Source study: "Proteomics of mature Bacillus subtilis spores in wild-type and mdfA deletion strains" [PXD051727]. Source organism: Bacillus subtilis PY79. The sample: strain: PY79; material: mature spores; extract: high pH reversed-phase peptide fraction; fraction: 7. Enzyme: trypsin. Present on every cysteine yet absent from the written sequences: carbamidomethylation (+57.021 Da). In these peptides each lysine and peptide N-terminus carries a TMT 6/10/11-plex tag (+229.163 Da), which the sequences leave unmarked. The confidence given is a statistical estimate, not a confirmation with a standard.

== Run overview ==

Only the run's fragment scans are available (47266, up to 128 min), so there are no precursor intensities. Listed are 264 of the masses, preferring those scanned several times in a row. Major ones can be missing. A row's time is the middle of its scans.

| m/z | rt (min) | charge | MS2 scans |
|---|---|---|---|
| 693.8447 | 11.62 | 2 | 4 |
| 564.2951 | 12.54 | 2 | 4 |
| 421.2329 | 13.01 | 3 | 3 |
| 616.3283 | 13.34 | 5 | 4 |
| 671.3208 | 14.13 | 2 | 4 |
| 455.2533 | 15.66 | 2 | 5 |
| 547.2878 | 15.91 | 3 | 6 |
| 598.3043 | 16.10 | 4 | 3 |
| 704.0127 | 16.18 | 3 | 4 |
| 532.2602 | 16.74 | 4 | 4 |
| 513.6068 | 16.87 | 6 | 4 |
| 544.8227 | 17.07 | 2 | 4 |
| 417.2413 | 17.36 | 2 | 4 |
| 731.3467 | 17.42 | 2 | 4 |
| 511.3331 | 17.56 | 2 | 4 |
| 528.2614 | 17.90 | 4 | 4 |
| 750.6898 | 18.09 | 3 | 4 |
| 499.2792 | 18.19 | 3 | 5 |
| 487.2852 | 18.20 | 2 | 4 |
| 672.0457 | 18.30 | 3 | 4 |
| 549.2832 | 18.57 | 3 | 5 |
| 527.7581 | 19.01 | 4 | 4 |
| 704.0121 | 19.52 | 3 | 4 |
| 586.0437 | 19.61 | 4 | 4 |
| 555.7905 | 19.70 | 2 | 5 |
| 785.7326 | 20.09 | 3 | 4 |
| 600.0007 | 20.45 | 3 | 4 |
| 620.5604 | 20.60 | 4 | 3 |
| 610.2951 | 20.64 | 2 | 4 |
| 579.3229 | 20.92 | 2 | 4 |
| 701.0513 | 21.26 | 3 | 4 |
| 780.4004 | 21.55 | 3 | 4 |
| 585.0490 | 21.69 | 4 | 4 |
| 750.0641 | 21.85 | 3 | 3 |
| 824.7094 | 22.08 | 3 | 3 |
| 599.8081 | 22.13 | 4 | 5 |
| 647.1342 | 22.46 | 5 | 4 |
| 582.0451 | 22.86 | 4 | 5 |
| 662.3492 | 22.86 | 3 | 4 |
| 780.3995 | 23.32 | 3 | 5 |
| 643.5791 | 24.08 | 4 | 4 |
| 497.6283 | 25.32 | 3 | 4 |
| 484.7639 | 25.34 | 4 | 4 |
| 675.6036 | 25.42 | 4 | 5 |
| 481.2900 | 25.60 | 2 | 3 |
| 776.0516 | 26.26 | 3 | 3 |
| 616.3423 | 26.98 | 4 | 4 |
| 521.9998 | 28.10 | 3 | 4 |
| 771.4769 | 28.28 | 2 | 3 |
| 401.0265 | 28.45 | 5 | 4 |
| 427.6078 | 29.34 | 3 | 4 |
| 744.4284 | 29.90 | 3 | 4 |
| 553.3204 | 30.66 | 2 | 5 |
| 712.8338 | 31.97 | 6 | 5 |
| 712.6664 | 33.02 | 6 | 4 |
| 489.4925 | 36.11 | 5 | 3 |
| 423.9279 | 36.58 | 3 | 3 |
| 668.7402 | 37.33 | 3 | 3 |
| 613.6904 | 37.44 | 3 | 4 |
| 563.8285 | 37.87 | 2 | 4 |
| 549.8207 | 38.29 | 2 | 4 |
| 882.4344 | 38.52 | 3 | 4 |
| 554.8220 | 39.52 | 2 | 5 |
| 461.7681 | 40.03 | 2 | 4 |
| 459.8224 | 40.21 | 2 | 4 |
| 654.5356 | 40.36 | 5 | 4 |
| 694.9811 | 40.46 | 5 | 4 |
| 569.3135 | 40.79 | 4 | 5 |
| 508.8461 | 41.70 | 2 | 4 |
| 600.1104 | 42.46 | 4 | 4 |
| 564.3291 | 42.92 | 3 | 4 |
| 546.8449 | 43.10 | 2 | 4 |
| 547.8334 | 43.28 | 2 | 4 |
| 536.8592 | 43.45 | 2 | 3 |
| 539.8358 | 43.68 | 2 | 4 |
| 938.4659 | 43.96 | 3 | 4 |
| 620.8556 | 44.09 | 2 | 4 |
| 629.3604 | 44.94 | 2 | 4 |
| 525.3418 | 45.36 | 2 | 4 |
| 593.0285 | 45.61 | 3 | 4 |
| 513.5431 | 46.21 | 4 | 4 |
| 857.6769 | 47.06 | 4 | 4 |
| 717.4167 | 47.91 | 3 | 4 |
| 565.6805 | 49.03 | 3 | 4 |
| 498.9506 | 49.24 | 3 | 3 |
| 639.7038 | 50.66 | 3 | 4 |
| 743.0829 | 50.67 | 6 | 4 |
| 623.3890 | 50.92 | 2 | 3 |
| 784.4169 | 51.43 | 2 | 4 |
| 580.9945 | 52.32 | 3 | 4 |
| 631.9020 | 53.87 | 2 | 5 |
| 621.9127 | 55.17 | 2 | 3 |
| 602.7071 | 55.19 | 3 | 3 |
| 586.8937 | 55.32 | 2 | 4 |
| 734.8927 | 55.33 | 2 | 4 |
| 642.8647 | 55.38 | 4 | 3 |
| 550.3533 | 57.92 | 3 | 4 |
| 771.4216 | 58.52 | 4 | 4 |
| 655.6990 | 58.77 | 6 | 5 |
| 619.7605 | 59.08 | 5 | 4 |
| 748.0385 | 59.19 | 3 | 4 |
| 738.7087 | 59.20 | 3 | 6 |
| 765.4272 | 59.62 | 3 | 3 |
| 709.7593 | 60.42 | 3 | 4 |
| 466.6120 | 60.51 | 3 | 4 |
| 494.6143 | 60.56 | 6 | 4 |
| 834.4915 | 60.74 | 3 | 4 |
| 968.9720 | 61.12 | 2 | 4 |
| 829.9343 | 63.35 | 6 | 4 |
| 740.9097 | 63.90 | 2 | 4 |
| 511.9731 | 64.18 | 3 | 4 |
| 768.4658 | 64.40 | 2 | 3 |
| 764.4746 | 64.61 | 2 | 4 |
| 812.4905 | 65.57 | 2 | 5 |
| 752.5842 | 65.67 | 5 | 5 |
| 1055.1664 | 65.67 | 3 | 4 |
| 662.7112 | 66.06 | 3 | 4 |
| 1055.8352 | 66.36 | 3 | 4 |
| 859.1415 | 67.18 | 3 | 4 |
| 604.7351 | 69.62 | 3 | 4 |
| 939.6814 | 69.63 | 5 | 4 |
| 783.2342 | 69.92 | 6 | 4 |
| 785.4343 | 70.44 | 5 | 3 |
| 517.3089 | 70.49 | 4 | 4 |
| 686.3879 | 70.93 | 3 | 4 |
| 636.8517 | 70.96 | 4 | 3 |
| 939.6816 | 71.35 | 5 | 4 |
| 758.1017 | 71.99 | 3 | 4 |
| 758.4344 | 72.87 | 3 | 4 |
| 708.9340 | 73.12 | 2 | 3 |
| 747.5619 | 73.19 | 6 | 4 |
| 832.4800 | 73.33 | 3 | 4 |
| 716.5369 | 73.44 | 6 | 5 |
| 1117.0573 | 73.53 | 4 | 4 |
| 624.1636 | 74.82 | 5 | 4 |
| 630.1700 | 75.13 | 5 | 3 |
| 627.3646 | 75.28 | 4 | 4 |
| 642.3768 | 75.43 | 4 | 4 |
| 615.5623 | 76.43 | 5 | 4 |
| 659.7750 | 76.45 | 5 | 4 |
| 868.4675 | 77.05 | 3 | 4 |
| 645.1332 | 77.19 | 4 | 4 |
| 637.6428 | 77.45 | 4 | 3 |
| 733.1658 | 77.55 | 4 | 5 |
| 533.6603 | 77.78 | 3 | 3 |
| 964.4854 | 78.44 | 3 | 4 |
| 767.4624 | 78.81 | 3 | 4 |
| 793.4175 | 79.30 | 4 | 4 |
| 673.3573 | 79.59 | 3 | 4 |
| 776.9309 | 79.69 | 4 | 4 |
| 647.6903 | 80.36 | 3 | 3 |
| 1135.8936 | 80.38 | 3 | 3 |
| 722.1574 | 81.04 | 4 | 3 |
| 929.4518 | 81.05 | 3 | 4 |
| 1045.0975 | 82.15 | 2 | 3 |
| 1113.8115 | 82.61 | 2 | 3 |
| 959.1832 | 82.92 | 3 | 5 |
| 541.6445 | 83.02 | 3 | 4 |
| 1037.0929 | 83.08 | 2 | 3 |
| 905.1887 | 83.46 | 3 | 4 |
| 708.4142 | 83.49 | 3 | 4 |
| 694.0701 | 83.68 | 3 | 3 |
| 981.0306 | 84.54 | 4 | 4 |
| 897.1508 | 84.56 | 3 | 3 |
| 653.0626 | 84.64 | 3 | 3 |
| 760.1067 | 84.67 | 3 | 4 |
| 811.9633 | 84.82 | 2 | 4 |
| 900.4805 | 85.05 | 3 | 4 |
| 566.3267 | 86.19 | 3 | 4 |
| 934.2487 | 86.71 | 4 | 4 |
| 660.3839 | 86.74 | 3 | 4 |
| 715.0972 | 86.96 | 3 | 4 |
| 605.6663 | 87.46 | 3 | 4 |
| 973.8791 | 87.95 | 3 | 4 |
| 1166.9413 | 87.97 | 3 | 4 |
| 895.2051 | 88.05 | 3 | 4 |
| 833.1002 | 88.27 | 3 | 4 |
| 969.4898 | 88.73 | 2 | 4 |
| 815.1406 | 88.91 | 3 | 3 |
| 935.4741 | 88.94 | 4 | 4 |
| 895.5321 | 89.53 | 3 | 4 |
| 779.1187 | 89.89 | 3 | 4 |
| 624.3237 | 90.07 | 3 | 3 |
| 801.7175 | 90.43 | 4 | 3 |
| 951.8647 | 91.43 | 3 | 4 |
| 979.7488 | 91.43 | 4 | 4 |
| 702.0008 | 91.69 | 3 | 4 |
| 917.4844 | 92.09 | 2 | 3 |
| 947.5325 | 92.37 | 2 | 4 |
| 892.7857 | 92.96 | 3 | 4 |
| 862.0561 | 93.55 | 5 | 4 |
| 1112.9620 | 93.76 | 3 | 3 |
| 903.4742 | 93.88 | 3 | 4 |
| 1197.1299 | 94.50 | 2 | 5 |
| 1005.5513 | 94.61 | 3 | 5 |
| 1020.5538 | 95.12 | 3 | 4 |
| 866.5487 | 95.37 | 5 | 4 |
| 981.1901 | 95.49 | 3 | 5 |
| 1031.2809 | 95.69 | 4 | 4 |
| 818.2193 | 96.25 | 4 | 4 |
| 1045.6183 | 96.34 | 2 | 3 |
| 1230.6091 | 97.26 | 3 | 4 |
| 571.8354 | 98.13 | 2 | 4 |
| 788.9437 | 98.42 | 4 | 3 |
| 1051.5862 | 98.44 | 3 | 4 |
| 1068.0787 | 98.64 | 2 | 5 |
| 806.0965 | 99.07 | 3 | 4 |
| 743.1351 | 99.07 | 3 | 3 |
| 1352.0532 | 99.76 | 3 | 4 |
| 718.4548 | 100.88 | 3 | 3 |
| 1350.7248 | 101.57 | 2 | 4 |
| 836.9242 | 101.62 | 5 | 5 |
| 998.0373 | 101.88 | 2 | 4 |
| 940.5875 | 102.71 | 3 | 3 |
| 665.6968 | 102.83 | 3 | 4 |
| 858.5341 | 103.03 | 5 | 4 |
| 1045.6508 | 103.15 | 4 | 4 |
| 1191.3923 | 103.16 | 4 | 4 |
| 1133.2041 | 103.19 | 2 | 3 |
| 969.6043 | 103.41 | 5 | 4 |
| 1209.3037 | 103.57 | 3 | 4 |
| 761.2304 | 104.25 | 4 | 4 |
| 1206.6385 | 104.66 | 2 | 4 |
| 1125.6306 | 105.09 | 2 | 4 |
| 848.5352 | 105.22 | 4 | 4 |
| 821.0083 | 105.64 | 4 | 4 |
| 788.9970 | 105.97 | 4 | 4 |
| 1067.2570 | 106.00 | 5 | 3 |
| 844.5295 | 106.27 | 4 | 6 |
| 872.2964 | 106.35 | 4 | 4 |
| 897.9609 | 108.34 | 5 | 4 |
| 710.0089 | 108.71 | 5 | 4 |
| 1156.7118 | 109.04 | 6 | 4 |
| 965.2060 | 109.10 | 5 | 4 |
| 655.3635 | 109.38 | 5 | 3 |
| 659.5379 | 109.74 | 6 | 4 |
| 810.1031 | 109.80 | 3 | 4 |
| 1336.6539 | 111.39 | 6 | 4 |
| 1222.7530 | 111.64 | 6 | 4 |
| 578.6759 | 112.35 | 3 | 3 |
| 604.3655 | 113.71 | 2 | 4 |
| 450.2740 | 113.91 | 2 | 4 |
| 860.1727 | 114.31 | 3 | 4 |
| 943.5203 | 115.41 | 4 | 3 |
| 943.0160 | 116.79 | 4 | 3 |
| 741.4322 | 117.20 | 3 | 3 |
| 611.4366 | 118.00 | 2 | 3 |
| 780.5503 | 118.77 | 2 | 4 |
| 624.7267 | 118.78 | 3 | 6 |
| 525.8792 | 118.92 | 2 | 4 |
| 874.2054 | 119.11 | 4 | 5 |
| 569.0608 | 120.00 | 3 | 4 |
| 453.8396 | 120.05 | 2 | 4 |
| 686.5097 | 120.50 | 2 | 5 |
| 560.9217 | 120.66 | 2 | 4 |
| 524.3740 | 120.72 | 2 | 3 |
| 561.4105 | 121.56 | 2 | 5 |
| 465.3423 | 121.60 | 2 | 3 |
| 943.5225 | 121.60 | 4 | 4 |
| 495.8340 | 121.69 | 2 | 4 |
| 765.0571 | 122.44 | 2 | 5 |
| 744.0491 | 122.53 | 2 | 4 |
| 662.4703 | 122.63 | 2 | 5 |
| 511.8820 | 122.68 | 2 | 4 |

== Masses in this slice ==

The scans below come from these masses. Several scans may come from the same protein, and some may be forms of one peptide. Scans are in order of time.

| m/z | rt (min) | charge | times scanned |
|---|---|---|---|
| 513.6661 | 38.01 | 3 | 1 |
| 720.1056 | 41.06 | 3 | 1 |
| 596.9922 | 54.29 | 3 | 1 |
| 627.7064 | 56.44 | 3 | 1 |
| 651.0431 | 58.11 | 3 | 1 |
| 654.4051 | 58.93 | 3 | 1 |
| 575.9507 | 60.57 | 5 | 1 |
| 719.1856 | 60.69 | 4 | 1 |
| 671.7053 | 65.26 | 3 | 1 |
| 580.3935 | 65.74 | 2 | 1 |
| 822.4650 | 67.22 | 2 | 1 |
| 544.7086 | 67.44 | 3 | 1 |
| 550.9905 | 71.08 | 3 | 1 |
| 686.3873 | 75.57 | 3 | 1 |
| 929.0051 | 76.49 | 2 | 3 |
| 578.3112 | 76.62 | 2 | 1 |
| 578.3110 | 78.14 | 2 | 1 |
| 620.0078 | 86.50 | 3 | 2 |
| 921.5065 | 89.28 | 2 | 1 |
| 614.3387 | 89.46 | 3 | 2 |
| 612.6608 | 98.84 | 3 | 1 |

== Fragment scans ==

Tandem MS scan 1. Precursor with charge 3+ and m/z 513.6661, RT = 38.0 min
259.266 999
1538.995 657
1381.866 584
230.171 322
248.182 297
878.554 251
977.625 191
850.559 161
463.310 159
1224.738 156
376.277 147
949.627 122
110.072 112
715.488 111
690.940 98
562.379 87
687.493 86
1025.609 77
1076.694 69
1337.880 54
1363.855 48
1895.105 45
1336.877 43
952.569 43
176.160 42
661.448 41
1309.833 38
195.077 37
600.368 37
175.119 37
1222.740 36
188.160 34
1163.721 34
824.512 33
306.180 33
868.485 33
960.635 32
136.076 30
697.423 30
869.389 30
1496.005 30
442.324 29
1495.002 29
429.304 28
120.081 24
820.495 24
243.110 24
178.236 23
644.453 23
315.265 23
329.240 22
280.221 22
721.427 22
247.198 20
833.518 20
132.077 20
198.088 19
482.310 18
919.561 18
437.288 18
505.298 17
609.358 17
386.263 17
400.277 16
Peaks accounted for: 376.28 -> y1, 463.31 -> y2, 562.38 -> y3, 661.45 -> y4, 824.51 -> y5, 952.57 -> y7, 644.45 -> b2, 715.49 -> b3, 878.55 -> b4, 977.63 -> b5, 1076.69 -> b6, 1163.72 -> b7, 687.49 -> a3, 850.56 -> a4, 949.63 -> a5, 1539.00 -> parent, 136.08 -> Imm-Y, 230.17 -> whole tag
ID: KGAYVVSK, confident

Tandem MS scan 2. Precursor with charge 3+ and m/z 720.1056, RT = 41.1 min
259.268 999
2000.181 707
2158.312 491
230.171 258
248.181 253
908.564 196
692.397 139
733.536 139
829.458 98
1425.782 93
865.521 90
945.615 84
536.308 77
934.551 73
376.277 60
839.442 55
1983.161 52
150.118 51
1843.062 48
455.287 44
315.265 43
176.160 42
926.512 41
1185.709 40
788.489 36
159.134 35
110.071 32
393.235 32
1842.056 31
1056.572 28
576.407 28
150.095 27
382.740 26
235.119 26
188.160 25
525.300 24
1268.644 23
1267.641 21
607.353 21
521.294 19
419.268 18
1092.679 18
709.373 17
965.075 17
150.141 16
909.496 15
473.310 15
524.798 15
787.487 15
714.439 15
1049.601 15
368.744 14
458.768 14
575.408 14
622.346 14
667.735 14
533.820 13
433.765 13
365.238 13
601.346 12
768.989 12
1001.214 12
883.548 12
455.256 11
Peaks accounted for: 376.28 -> y1, 733.54 -> y2, 945.62 -> y4, 473.31 -> y4^2+, 1092.68 -> y5, 768.99 -> y7^2+, 883.55 -> y9^2+, 393.24 -> b1, 521.29 -> b2, 622.35 -> b3, 709.37 -> b4, 533.82 -> b5^2+, 607.35 -> b6^2+, 1425.78 -> b8, 1049.60 -> b5-17, 365.24 -> a1, 714.44 -> parent-17^3+, 2158.31 -> parent, 230.17 -> whole tag
ID: YQTSKFPDKK, fairly confident

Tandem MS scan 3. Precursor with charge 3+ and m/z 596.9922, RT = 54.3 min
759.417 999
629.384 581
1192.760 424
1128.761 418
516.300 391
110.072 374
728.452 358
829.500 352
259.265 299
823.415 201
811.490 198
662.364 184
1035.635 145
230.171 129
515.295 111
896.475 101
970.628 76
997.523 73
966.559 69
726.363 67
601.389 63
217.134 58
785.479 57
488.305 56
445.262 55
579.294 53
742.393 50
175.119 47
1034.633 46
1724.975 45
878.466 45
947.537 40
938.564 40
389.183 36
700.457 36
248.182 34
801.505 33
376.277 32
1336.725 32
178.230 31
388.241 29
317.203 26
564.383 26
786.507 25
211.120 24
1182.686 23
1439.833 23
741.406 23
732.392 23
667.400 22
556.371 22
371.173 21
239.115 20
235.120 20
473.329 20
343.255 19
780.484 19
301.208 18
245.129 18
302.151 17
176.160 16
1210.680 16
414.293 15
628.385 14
Peaks accounted for: 175.12 -> y1, 579.29 -> y5, 726.36 -> y6, 823.42 -> y7, 317.20 -> b1, 388.24 -> b2, 445.26 -> b3, 516.30 -> b4, 629.38 -> b5, 728.45 -> b6, 829.50 -> b7, 966.56 -> b8, 1210.68 -> b10, 515.30 -> y5-64, 662.36 -> y6-64, 759.42 -> y7-64, 896.48 -> y8-64, 997.52 -> y9-64, 811.49 -> b7-18, 1336.73 -> b12-18, 488.31 -> a4, 601.39 -> a5, 700.46 -> a6, 801.51 -> a7, 938.56 -> a8, 1182.69 -> a10, 211.12 -> int TH-28, 217.13 -> int PF-28, 235.12 -> int HP, 239.12 -> int TH, 245.13 -> int PF, 302.15 -> int PFG, 389.18 -> int PFGS, 110.07 -> Imm-H, 230.17 -> whole tag
ID: SAGALVTHPFGSIM(ox)R, confident

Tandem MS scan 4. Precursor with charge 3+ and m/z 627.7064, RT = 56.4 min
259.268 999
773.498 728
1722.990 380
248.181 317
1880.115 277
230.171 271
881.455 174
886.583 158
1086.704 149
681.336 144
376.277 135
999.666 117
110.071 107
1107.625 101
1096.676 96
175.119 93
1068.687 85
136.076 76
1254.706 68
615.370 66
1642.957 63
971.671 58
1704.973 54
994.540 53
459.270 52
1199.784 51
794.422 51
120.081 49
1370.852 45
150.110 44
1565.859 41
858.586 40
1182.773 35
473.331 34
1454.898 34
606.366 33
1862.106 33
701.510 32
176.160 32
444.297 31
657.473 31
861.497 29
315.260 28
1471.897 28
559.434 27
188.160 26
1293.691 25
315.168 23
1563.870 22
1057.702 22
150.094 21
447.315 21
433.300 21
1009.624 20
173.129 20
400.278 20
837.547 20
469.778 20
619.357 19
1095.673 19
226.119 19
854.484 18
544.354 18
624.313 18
Peaks accounted for: 175.12 -> y1, 624.31 -> y6, 681.34 -> y7, 794.42 -> y8, 881.46 -> y9, 994.54 -> y10, 1107.63 -> y11, 1293.69 -> y13, 773.50 -> b3, 886.58 -> b4, 999.67 -> b5, 1086.70 -> b6, 1199.78 -> b7, 1370.85 -> b10, 1471.90 -> b11, 1068.69 -> b6-18, 559.43 -> a1, 858.59 -> a4, 971.67 -> a5, 1880.12 -> parent, 315.17 -> int SIGG, 136.08 -> Imm-Y, 230.17 -> whole tag
ID: KADLISIGGGTYAR picked at isotope +1, confident

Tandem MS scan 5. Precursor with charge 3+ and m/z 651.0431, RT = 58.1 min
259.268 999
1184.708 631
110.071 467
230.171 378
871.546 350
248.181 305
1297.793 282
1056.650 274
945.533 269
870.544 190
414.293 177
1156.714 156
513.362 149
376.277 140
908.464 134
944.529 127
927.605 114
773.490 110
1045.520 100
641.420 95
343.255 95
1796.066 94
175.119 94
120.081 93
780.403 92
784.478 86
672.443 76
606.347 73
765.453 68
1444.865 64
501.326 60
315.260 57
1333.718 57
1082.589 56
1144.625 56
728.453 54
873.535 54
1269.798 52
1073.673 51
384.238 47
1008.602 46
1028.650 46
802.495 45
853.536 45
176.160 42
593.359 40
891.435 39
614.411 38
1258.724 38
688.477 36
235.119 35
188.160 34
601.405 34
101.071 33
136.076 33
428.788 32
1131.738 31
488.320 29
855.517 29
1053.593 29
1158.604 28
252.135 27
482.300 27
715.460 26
Peaks accounted for: 175.12 -> y1, 488.32 -> y4, 601.41 -> y5, 672.44 -> y6, 773.49 -> y7, 870.54 -> y8, 343.26 -> b1, 414.29 -> b2, 513.36 -> b3, 641.42 -> b4, 728.45 -> b5, 944.53 -> b7, 315.26 -> a1, 482.30 -> int PTALV, 101.07 -> Imm-Q, 110.07 -> Imm-H, 230.17 -> whole tag
ID: LAVQSTDHPTALVLTR, confident

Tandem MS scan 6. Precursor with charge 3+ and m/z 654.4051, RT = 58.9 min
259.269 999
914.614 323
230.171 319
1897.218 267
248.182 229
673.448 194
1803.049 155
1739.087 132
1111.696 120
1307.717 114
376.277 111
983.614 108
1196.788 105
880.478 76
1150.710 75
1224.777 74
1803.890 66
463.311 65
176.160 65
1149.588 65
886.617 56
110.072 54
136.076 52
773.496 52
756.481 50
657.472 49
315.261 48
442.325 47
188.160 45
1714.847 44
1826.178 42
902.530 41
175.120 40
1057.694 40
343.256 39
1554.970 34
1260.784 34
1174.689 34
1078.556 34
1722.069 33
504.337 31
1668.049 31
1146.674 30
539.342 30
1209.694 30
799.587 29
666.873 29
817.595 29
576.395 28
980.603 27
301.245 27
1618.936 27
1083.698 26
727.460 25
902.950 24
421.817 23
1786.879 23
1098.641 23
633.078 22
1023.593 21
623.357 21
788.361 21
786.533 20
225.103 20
Peaks accounted for: 376.28 -> y1, 463.31 -> y2, 576.40 -> y3, 673.45 -> y4, 786.53 -> y5, 343.26 -> b1, 442.33 -> b2, 799.59 -> b3, 914.61 -> b4, 983.61 -> y7-64, 1098.64 -> y8-64, 1554.97 -> y10-64, 1111.70 -> b6-64, 1224.78 -> b7-64, 315.26 -> a1, 886.62 -> a4, 633.08 -> parent-64^3+, 230.17 -> whole tag
ID: IVKDM(ox)NLPLSK, confident

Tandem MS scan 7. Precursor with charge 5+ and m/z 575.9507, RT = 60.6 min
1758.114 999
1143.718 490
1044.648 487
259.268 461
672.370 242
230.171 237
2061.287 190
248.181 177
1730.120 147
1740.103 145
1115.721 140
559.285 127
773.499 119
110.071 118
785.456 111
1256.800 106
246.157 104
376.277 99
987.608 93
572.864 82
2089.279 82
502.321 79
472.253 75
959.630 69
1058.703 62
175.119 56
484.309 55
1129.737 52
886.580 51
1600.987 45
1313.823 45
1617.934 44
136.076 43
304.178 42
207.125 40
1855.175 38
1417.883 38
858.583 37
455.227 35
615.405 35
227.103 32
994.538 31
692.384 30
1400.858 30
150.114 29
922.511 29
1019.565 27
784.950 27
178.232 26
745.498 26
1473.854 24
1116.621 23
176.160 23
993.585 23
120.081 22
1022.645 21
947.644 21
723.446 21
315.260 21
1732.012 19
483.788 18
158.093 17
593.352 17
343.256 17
Peaks accounted for: 175.12 -> y1, 246.16 -> y2, 472.25 -> y4, 559.29 -> y5, 672.37 -> y6, 785.46 -> y7, 922.51 -> y8, 1019.57 -> y9, 1116.62 -> y10, 1617.93 -> y13, 773.50 -> b3, 886.58 -> b4, 1044.65 -> b6, 1143.72 -> b7, 1256.80 -> b8, 1313.82 -> b9, 1400.86 -> b10, 1758.11 -> b11, 1855.18 -> b12, 2089.28 -> b14, 158.09 -> y1-17, 455.23 -> y4-17, 1740.10 -> b11-18, 745.50 -> a3, 858.58 -> a4, 1115.72 -> a7, 1730.12 -> a11, 2061.29 -> a14, 227.10 -> int PE, 484.31 -> int GSK-18, 502.32 -> int GSK, 615.41 -> int IGSK, 110.07 -> Imm-H, 230.17 -> whole tag
ID: KGEITGVIGSKPPHILSPEAR picked at isotope +2, confident

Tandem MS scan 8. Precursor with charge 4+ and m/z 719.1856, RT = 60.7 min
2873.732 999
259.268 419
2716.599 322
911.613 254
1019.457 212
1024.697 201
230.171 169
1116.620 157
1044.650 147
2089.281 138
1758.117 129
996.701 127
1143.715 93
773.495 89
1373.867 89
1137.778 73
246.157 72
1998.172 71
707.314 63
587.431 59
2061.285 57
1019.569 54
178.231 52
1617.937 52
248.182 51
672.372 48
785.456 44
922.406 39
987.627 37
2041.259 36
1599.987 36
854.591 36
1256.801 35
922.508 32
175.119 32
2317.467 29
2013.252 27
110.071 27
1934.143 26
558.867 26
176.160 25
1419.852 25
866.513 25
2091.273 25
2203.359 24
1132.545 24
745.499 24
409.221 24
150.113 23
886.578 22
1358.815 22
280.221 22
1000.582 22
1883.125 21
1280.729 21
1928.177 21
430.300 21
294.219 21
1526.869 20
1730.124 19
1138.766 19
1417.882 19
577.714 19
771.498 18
Peaks accounted for: 175.12 -> y1, 246.16 -> y2, 672.37 -> y6, 785.46 -> y7, 922.51 -> y8, 1019.57 -> y9, 1116.62 -> y10, 1617.94 -> y13, 587.43 -> b1, 294.22 -> b1^2+, 773.50 -> b3, 886.58 -> b4, 987.63 -> b5, 1044.65 -> b6, 1143.72 -> b7, 1256.80 -> b8, 1758.12 -> b11, 2089.28 -> b14, 745.50 -> a3, 1730.12 -> a11, 2061.29 -> a14, 2873.73 -> parent, 110.07 -> Imm-H, 230.17 -> whole tag
ID: KGEITGVIGSKPPHILSPEAR, confident

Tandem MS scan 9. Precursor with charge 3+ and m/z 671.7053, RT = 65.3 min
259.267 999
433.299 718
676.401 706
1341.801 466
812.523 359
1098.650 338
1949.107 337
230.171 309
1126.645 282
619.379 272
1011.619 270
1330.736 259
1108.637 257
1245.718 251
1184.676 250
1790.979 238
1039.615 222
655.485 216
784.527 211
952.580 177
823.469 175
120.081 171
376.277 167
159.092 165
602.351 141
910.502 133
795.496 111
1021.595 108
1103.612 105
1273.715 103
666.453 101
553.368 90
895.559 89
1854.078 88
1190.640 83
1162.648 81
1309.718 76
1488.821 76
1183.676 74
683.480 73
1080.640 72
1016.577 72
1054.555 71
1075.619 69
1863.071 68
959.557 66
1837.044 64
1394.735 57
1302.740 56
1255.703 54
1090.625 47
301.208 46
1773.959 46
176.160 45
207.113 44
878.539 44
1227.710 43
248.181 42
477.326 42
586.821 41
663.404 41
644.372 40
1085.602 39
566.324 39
Peaks accounted for: 376.28 -> y1, 433.30 -> y2, 619.38 -> y3, 676.40 -> y4, 823.47 -> y5, 910.50 -> y6, 1054.56 -> y8, 683.48 -> b4, 812.52 -> b5, 959.56 -> b6, 1016.58 -> b7, 1103.61 -> b8, 1190.64 -> b9, 1394.74 -> b11, 602.35 -> y3-17, 553.37 -> b3-17, 666.45 -> b4-17, 795.50 -> b5-17, 895.56 -> b6-64, 952.58 -> b7-64, 1039.62 -> b8-64, 1085.60 -> b8-18, 1126.65 -> b9-64, 586.82 -> b9-18^2+, 1273.72 -> b10-64, 1330.74 -> b11-64, 655.49 -> a4, 784.53 -> a5, 1075.62 -> a8, 1162.65 -> a9, 120.08 -> Imm-F, 159.09 -> Imm-W, 230.17 -> whole tag
ID: RLAIEM(ox)GSSFGWGK, confident

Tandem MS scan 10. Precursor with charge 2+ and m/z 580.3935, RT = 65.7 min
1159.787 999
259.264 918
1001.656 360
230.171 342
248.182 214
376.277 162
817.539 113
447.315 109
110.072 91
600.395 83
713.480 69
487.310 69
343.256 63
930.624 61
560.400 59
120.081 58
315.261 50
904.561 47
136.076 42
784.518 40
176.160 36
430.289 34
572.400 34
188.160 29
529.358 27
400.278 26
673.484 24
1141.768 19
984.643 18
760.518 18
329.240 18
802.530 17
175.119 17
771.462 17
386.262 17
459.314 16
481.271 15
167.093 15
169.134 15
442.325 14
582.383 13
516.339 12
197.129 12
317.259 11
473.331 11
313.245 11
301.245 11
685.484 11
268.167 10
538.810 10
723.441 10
Peaks accounted for: 376.28 -> y1, 447.32 -> y2, 560.40 -> y3, 673.48 -> y4, 760.52 -> y5, 817.54 -> y6, 343.26 -> b1, 400.28 -> b2, 487.31 -> b3, 600.40 -> b4, 713.48 -> b5, 784.52 -> b6, 430.29 -> y2-17, 582.38 -> b4-18, 315.26 -> a1, 459.31 -> a3, 572.40 -> a4, 685.48 -> a5, 1159.79 -> parent, 230.17 -> whole tag
ID: LGSLIAK, confident

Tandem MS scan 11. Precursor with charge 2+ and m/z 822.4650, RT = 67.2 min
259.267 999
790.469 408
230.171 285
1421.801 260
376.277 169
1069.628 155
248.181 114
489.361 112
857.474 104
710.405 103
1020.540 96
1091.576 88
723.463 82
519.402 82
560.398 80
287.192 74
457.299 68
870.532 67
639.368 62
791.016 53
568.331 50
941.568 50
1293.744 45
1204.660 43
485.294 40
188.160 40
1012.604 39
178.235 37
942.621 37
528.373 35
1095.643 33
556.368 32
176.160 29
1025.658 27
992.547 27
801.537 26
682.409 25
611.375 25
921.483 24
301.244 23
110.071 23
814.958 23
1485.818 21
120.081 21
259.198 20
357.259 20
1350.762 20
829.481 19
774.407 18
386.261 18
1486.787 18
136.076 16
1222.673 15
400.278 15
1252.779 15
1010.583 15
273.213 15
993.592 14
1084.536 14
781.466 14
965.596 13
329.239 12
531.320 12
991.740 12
Peaks accounted for: 376.28 -> y1, 489.36 -> y2, 560.40 -> y3, 723.46 -> y4, 870.53 -> y5, 941.57 -> y6, 1012.60 -> y7, 287.19 -> b1, 485.29 -> b3, 774.41 -> b6, 1084.54 -> b8, 1095.64 -> y8-64, 1293.74 -> y10-64, 568.33 -> b4-64, 639.37 -> b5-64, 710.41 -> b6-64, 857.47 -> b7-64, 1020.54 -> b8-64, 1091.58 -> b9-64, 1204.66 -> b10-64, 259.20 -> a1, 457.30 -> a3, 790.47 -> parent-64^2+, 120.08 -> Imm-F, 136.08 -> Imm-Y, 230.17 -> whole tag
ID: GPTM(ox)AAFYALK, confident

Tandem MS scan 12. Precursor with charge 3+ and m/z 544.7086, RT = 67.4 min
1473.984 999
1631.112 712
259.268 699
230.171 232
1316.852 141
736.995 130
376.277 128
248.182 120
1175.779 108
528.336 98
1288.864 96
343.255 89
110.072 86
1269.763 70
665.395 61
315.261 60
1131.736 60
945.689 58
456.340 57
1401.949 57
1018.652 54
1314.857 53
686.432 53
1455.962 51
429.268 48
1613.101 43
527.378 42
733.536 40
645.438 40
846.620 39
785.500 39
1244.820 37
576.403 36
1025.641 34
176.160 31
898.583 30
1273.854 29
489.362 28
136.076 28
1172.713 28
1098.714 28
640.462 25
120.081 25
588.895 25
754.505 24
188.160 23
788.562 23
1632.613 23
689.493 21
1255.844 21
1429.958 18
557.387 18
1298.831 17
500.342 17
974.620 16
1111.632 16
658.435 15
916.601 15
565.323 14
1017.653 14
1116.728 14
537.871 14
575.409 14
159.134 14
Peaks accounted for: 376.28 -> y1, 733.54 -> y2, 846.62 -> y3, 945.69 -> y4, 537.87 -> y5^2+, 1175.78 -> y6, 1288.86 -> y7, 343.26 -> b1, 456.34 -> b2, 557.39 -> b3, 686.43 -> b4, 785.50 -> b5, 898.58 -> b6, 1255.84 -> b7, 315.26 -> a1, 658.44 -> a4, 1631.11 -> parent, 230.17 -> whole tag
ID: LITEVIKK picked at isotope +1, confident

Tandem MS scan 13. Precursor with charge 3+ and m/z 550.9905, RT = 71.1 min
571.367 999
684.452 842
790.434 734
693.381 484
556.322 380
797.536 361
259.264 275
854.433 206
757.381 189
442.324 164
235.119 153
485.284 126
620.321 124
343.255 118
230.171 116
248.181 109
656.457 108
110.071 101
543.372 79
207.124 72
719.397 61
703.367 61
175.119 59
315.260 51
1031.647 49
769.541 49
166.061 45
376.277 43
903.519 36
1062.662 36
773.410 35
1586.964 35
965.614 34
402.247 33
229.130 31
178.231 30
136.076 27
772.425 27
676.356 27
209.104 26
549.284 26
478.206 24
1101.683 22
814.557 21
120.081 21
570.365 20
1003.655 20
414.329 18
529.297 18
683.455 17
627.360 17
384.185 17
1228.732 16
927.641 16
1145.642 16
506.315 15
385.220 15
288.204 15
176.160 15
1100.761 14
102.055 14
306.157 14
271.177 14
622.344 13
Peaks accounted for: 175.12 -> y1, 288.20 -> y2, 402.25 -> y3, 549.28 -> y4, 620.32 -> y5, 757.38 -> y6, 854.43 -> y7, 343.26 -> b1, 442.32 -> b2, 571.37 -> b3, 684.45 -> b4, 797.54 -> b5, 1031.65 -> b7, 271.18 -> y2-17, 385.22 -> y3-17, 485.28 -> y4-64, 556.32 -> y5-64, 693.38 -> y6-64, 790.43 -> y7-64, 903.52 -> y8-64, 1145.64 -> y10-64, 315.26 -> a1, 414.33 -> a2, 543.37 -> a3, 656.46 -> a4, 769.54 -> a5, 1003.66 -> a7, 207.12 -> int PH-28, 209.10 -> int HA, 235.12 -> int PH, 306.16 -> int PHA, 102.06 -> Imm-E, 110.07 -> Imm-H, 230.17 -> whole tag
ID: LVELLPHAM(ox)NLR, confident

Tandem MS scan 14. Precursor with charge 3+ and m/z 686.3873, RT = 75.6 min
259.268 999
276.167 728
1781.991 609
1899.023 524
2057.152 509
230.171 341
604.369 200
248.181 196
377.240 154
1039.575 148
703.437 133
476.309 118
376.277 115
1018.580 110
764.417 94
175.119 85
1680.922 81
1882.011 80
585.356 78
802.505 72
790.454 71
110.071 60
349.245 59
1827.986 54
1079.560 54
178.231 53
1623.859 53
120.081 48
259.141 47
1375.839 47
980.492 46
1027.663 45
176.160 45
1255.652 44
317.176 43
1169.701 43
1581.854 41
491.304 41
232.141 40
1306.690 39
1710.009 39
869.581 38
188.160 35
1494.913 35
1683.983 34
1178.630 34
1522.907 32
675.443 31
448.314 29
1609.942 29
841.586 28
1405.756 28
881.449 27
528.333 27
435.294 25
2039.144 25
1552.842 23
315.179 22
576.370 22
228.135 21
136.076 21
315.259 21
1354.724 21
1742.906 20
Peaks accounted for: 175.12 -> y1, 276.17 -> y2, 1039.58 -> y7, 1255.65 -> y9, 1354.72 -> y10, 1581.85 -> y12, 1680.92 -> y13, 377.24 -> b1, 476.31 -> b2, 604.37 -> b3, 703.44 -> b4, 802.51 -> b5, 1018.58 -> b7, 1375.84 -> b8, 1522.91 -> b9, 1609.94 -> b10, 1781.99 -> b12, 259.14 -> y2-17, 349.25 -> a1, 448.31 -> a2, 576.37 -> a3, 675.44 -> a4, 1494.91 -> a9, 2057.15 -> parent, 228.14 -> int VQ, 120.08 -> Imm-F, 230.17 -> whole tag
ID: FVQVVTDKFSGDTR, confident

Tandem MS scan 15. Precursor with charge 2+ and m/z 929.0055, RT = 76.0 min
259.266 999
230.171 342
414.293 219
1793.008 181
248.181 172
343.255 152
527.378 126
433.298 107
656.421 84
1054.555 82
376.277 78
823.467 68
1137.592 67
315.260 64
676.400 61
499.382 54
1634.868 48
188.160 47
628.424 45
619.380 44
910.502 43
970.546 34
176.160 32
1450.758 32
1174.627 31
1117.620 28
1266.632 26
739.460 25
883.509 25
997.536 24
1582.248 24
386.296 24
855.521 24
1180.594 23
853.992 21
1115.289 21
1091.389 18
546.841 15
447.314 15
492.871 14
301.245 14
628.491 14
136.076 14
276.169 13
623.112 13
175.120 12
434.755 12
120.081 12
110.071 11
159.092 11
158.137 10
Relative to scan 9, this peptide measures about 156.10 Da lighter. Recurring here: scan 9's y1, y2, y3, y4, y5, y6 and y8. Shifted by that mass: that scan's b4 to 527.38 (b3 here), b5 to 656.42 (b4 here).
Peaks accounted for: 376.28 -> y1, 433.30 -> y2, 619.38 -> y3, 676.40 -> y4, 823.47 -> y5, 910.50 -> y6, 997.54 -> y7, 1054.56 -> y8, 343.26 -> b1, 414.29 -> b2, 527.38 -> b3, 656.42 -> b4, 1137.59 -> y9-64, 1266.63 -> y10-64, 1450.76 -> y12-64, 739.46 -> b5-64, 883.51 -> b7-64, 970.55 -> b8-64, 1117.62 -> b9-64, 1174.63 -> b10-64, 315.26 -> a1, 386.30 -> a2, 499.38 -> a3, 628.42 -> a4, 120.08 -> Imm-F, 159.09 -> Imm-W, 230.17 -> whole tag
ID: LAIEM(ox)GSSFGWGK, confident

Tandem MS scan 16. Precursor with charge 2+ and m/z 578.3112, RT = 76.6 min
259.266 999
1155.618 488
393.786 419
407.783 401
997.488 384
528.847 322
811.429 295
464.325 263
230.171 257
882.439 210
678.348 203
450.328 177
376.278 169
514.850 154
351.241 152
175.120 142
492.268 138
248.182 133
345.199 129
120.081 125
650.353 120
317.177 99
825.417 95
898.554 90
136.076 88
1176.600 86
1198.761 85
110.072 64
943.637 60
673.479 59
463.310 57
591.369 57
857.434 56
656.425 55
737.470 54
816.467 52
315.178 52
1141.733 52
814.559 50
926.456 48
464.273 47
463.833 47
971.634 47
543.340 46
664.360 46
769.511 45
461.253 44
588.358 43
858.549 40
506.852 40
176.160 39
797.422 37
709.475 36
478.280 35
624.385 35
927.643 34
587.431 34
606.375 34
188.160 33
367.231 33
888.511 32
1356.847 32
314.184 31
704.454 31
Peaks accounted for: 175.12 -> y1, 478.28 -> y4, 664.36 -> y5, 811.43 -> y6, 345.20 -> b1, 492.27 -> b2, 678.35 -> b3, 825.42 -> b4, 882.44 -> b5, 314.18 -> y3-17, 461.25 -> y4-17, 464.27 -> a2, 650.35 -> a3, 797.42 -> a4, 1155.62 -> parent, 120.08 -> Imm-F, 230.17 -> whole tag
ID: N(deam)FWFGVR, confident

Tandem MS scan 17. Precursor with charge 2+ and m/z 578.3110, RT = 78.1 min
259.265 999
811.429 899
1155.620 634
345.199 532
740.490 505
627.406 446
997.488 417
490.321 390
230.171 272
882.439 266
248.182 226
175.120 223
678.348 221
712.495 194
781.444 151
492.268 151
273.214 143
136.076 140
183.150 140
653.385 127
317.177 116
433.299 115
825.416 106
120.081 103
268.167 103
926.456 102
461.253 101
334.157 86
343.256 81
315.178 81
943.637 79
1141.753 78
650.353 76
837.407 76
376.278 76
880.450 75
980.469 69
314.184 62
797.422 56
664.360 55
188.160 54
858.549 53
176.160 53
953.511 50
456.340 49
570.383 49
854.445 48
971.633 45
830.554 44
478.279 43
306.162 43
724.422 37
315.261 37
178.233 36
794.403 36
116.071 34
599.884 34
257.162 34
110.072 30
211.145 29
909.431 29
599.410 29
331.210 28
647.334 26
The same precursor as scan 16, but 2 min later. The peaks in common include scan 16's b2, b3, b4, b5, y1, y4, y5 and y6.
Peaks accounted for: 175.12 -> y1, 331.21 -> y3, 478.28 -> y4, 664.36 -> y5, 811.43 -> y6, 345.20 -> b1, 492.27 -> b2, 678.35 -> b3, 825.42 -> b4, 882.44 -> b5, 257.16 -> y2-17, 314.18 -> y3-17, 461.25 -> y4-17, 647.33 -> y5-17, 794.40 -> y6-17, 650.35 -> a3, 797.42 -> a4, 854.45 -> a5, 1155.62 -> parent, 120.08 -> Imm-F, 230.17 -> whole tag
ID: N(deam)FWFGVR, confident

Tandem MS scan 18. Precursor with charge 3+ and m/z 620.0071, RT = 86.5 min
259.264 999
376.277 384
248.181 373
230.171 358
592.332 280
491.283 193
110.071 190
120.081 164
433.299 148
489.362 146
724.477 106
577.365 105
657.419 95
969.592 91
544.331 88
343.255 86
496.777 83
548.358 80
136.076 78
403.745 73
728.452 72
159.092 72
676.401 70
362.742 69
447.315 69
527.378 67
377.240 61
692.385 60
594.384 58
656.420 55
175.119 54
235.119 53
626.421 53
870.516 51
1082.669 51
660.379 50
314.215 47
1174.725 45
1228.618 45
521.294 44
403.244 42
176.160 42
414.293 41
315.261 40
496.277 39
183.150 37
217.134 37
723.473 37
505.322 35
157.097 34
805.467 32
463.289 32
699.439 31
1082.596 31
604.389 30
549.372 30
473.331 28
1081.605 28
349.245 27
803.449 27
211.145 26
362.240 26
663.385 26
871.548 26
Peaks accounted for: 376.28 -> y1, 433.30 -> y2, 676.40 -> y4, 343.26 -> b1, 414.29 -> b2, 527.38 -> b3, 656.42 -> b4, 803.45 -> b5, 315.26 -> a1, 120.08 -> Imm-F, 159.09 -> Imm-W, 230.17 -> whole tag, 657.42 -> b4 isotope
ID: LAIEM(ox)GSSFGWGK picked at isotope +1, confident

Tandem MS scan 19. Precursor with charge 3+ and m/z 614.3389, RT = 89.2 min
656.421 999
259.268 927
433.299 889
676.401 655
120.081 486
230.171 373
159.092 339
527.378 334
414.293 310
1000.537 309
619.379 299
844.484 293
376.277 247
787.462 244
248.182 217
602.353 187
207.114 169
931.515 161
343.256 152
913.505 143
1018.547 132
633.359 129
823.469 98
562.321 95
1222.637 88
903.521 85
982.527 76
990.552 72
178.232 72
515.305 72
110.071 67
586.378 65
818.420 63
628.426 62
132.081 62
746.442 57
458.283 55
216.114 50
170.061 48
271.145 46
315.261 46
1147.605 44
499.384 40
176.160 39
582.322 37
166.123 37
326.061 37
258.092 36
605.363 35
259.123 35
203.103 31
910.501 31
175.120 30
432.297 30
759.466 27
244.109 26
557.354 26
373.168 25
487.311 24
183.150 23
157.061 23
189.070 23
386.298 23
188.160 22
Against scan 15, the neutral mass is about 16.00 Da lighter. The peaks in common include scan 15's b3, b4, y1, y2, y3, y4, y5 and y6.
Peaks accounted for: 376.28 -> y1, 433.30 -> y2, 619.38 -> y3, 676.40 -> y4, 823.47 -> y5, 910.50 -> y6, 343.26 -> b1, 414.29 -> b2, 527.38 -> b3, 656.42 -> b4, 787.46 -> b5, 844.48 -> b6, 931.52 -> b7, 1018.55 -> b8, 1222.64 -> b10, 602.35 -> y3-17, 913.51 -> b7-18, 1000.54 -> b8-18, 1147.61 -> b9-18, 315.26 -> a1, 386.30 -> a2, 499.38 -> a3, 628.43 -> a4, 759.47 -> a5, 903.52 -> a7, 990.55 -> a8, 189.07 -> int MG, 216.11 -> int GW-28, 244.11 -> int GW, 120.08 -> Imm-F, 159.09 -> Imm-W, 230.17 -> whole tag
ID: LAIEMGSSFGWGK, confident

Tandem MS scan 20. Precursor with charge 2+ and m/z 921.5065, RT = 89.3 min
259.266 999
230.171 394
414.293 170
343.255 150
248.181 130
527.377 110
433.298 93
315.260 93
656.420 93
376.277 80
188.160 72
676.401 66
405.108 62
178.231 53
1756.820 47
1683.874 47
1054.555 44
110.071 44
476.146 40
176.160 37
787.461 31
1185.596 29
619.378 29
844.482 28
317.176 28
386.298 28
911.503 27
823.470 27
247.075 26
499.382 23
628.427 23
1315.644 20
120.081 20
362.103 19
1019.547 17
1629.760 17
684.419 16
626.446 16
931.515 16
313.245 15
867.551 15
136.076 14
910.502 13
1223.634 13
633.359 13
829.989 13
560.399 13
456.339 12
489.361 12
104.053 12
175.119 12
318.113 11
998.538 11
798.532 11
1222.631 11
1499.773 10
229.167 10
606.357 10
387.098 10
Peaks accounted for: 376.28 -> y1, 433.30 -> y2, 619.38 -> y3, 676.40 -> y4, 823.47 -> y5, 910.50 -> y6, 1054.56 -> y8, 1185.60 -> y9, 343.26 -> b1, 414.29 -> b2, 527.38 -> b3, 656.42 -> b4, 787.46 -> b5, 844.48 -> b6, 931.52 -> b7, 1222.63 -> b10, 315.26 -> a1, 386.30 -> a2, 499.38 -> a3, 628.43 -> a4, 318.11 -> int EMG, 104.05 -> Imm-M, 120.08 -> Imm-F, 230.17 -> whole tag, 911.50 -> y6 isotope, 1223.63 -> b10 isotope
ID: LAIEMGSSFGWGK picked at isotope +1, confident

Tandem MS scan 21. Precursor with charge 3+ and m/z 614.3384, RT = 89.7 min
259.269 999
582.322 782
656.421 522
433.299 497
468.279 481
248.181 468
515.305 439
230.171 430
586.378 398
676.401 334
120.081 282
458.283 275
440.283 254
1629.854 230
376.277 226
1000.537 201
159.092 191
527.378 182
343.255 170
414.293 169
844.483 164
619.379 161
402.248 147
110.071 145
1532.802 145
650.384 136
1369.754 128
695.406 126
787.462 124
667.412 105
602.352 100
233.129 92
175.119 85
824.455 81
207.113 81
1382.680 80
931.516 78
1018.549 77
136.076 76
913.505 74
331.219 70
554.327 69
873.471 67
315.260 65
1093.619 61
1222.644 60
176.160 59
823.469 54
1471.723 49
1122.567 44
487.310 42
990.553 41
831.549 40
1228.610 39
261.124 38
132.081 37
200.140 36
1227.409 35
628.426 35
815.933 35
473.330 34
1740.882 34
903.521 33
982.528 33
The same precursor as scan 19. The peaks in common include that scan's b7, b8, b10, y1, y2, y3, y4 and y5.
Peaks accounted for: 376.28 -> y1, 433.30 -> y2, 619.38 -> y3, 676.40 -> y4, 823.47 -> y5, 343.26 -> b1, 414.29 -> b2, 527.38 -> b3, 656.42 -> b4, 787.46 -> b5, 844.48 -> b6, 931.52 -> b7, 1018.55 -> b8, 1222.64 -> b10, 602.35 -> y3-17, 913.51 -> b7-18, 1000.54 -> b8-18, 315.26 -> a1, 628.43 -> a4, 903.52 -> a7, 990.55 -> a8, 120.08 -> Imm-F, 159.09 -> Imm-W, 230.17 -> whole tag
ID: LAIEMGSSFGWGK, confident

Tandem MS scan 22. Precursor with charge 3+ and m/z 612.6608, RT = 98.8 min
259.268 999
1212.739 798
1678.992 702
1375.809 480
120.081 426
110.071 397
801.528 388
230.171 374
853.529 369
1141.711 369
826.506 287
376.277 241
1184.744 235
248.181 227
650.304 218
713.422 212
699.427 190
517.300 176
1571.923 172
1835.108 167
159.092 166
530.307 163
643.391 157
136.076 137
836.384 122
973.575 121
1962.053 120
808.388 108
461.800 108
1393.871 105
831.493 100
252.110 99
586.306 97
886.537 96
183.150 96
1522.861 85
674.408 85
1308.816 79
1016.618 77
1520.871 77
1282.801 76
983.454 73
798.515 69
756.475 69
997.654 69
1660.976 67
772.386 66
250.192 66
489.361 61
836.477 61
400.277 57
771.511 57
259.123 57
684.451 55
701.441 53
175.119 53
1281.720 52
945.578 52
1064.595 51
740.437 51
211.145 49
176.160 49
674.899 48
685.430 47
Peaks accounted for: 175.12 -> y1, 530.31 -> y5, 643.39 -> y6, 756.48 -> y7, 853.53 -> y8, 650.30 -> b4, 836.38 -> b5, 983.45 -> b6, 586.31 -> b4-64, 772.39 -> b5-64, 808.39 -> a5, 120.08 -> Imm-F, 159.09 -> Imm-W, 230.17 -> whole tag
ID: SGM(ox)EWFPLLGLANR, confident

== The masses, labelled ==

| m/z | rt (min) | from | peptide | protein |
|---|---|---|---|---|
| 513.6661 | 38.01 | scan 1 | KGAYVVSK | tkt |
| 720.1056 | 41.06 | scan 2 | YQTSKFPDKK | ytiB |
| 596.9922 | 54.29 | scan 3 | SAGALVTHPFGSIM(ox)R | ytiB |
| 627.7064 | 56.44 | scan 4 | KADLISIGGGTYAR picked at isotope +1 | ytjP |
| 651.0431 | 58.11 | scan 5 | LAVQSTDHPTALVLTR | tkt |
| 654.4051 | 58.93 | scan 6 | IVKDM(ox)NLPLSK | ytjP |
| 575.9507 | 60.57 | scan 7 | KGEITGVIGSKPPHILSPEAR picked at isotope +2 | ysdC |
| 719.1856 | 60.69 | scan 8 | KGEITGVIGSKPPHILSPEAR | ysdC |
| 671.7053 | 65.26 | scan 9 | RLAIEM(ox)GSSFGWGK | tkt |
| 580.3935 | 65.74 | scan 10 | LGSLIAK | ysdC |
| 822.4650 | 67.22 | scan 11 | GPTM(ox)AAFYALK | ytjP |
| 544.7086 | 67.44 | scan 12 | LITEVIKK picked at isotope +1 | ysdC |
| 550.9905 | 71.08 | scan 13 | LVELLPHAM(ox)NLR | ytiB |
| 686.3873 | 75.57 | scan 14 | FVQVVTDKFSGDTR | ytjP |
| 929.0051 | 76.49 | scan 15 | LAIEM(ox)GSSFGWGK | tkt |
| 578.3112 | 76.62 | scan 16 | N(deam)FWFGVR | tkt |
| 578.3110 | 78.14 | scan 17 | N(deam)FWFGVR | tkt |
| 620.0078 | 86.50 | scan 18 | LAIEM(ox)GSSFGWGK picked at isotope +1 | tkt |
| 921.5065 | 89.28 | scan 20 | LAIEMGSSFGWGK picked at isotope +1 | tkt |
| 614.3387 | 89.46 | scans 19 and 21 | LAIEMGSSFGWGK | tkt |
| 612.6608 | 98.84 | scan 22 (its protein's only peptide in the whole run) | SGM(ox)EWFPLLGLANR | rulQ (rests on one peptide) |

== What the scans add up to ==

- Scans 1, 5, 9, 15, 16, 17, 18, 19, 20 and 21: 5 peptides of Transketolase (tkt, P45694). These scans cover residues 404-410, 505-520, 539-546 and 610-623 of its 667 residues.
- Scans 2, 3 and 13: 3 peptides of Putative carbonic anhydrase YtiB (ytiB, O34872). These scans cover residues 23-32, 43-54 and 63-77 of its 187 residues.
- Scans 4, 6, 11 and 14: 4 peptides of Putative dipeptidase YtjP (ytjP, O34944). These scans cover residues 119-140, 298-311 and 403-416 of its 463 residues.
- Scans 7, 8, 10 and 12: 3 peptides of Putative aminopeptidase YsdC (ysdC, P94521). These scans cover residues 47-53, 109-129 and 342-349 of its 361 residues.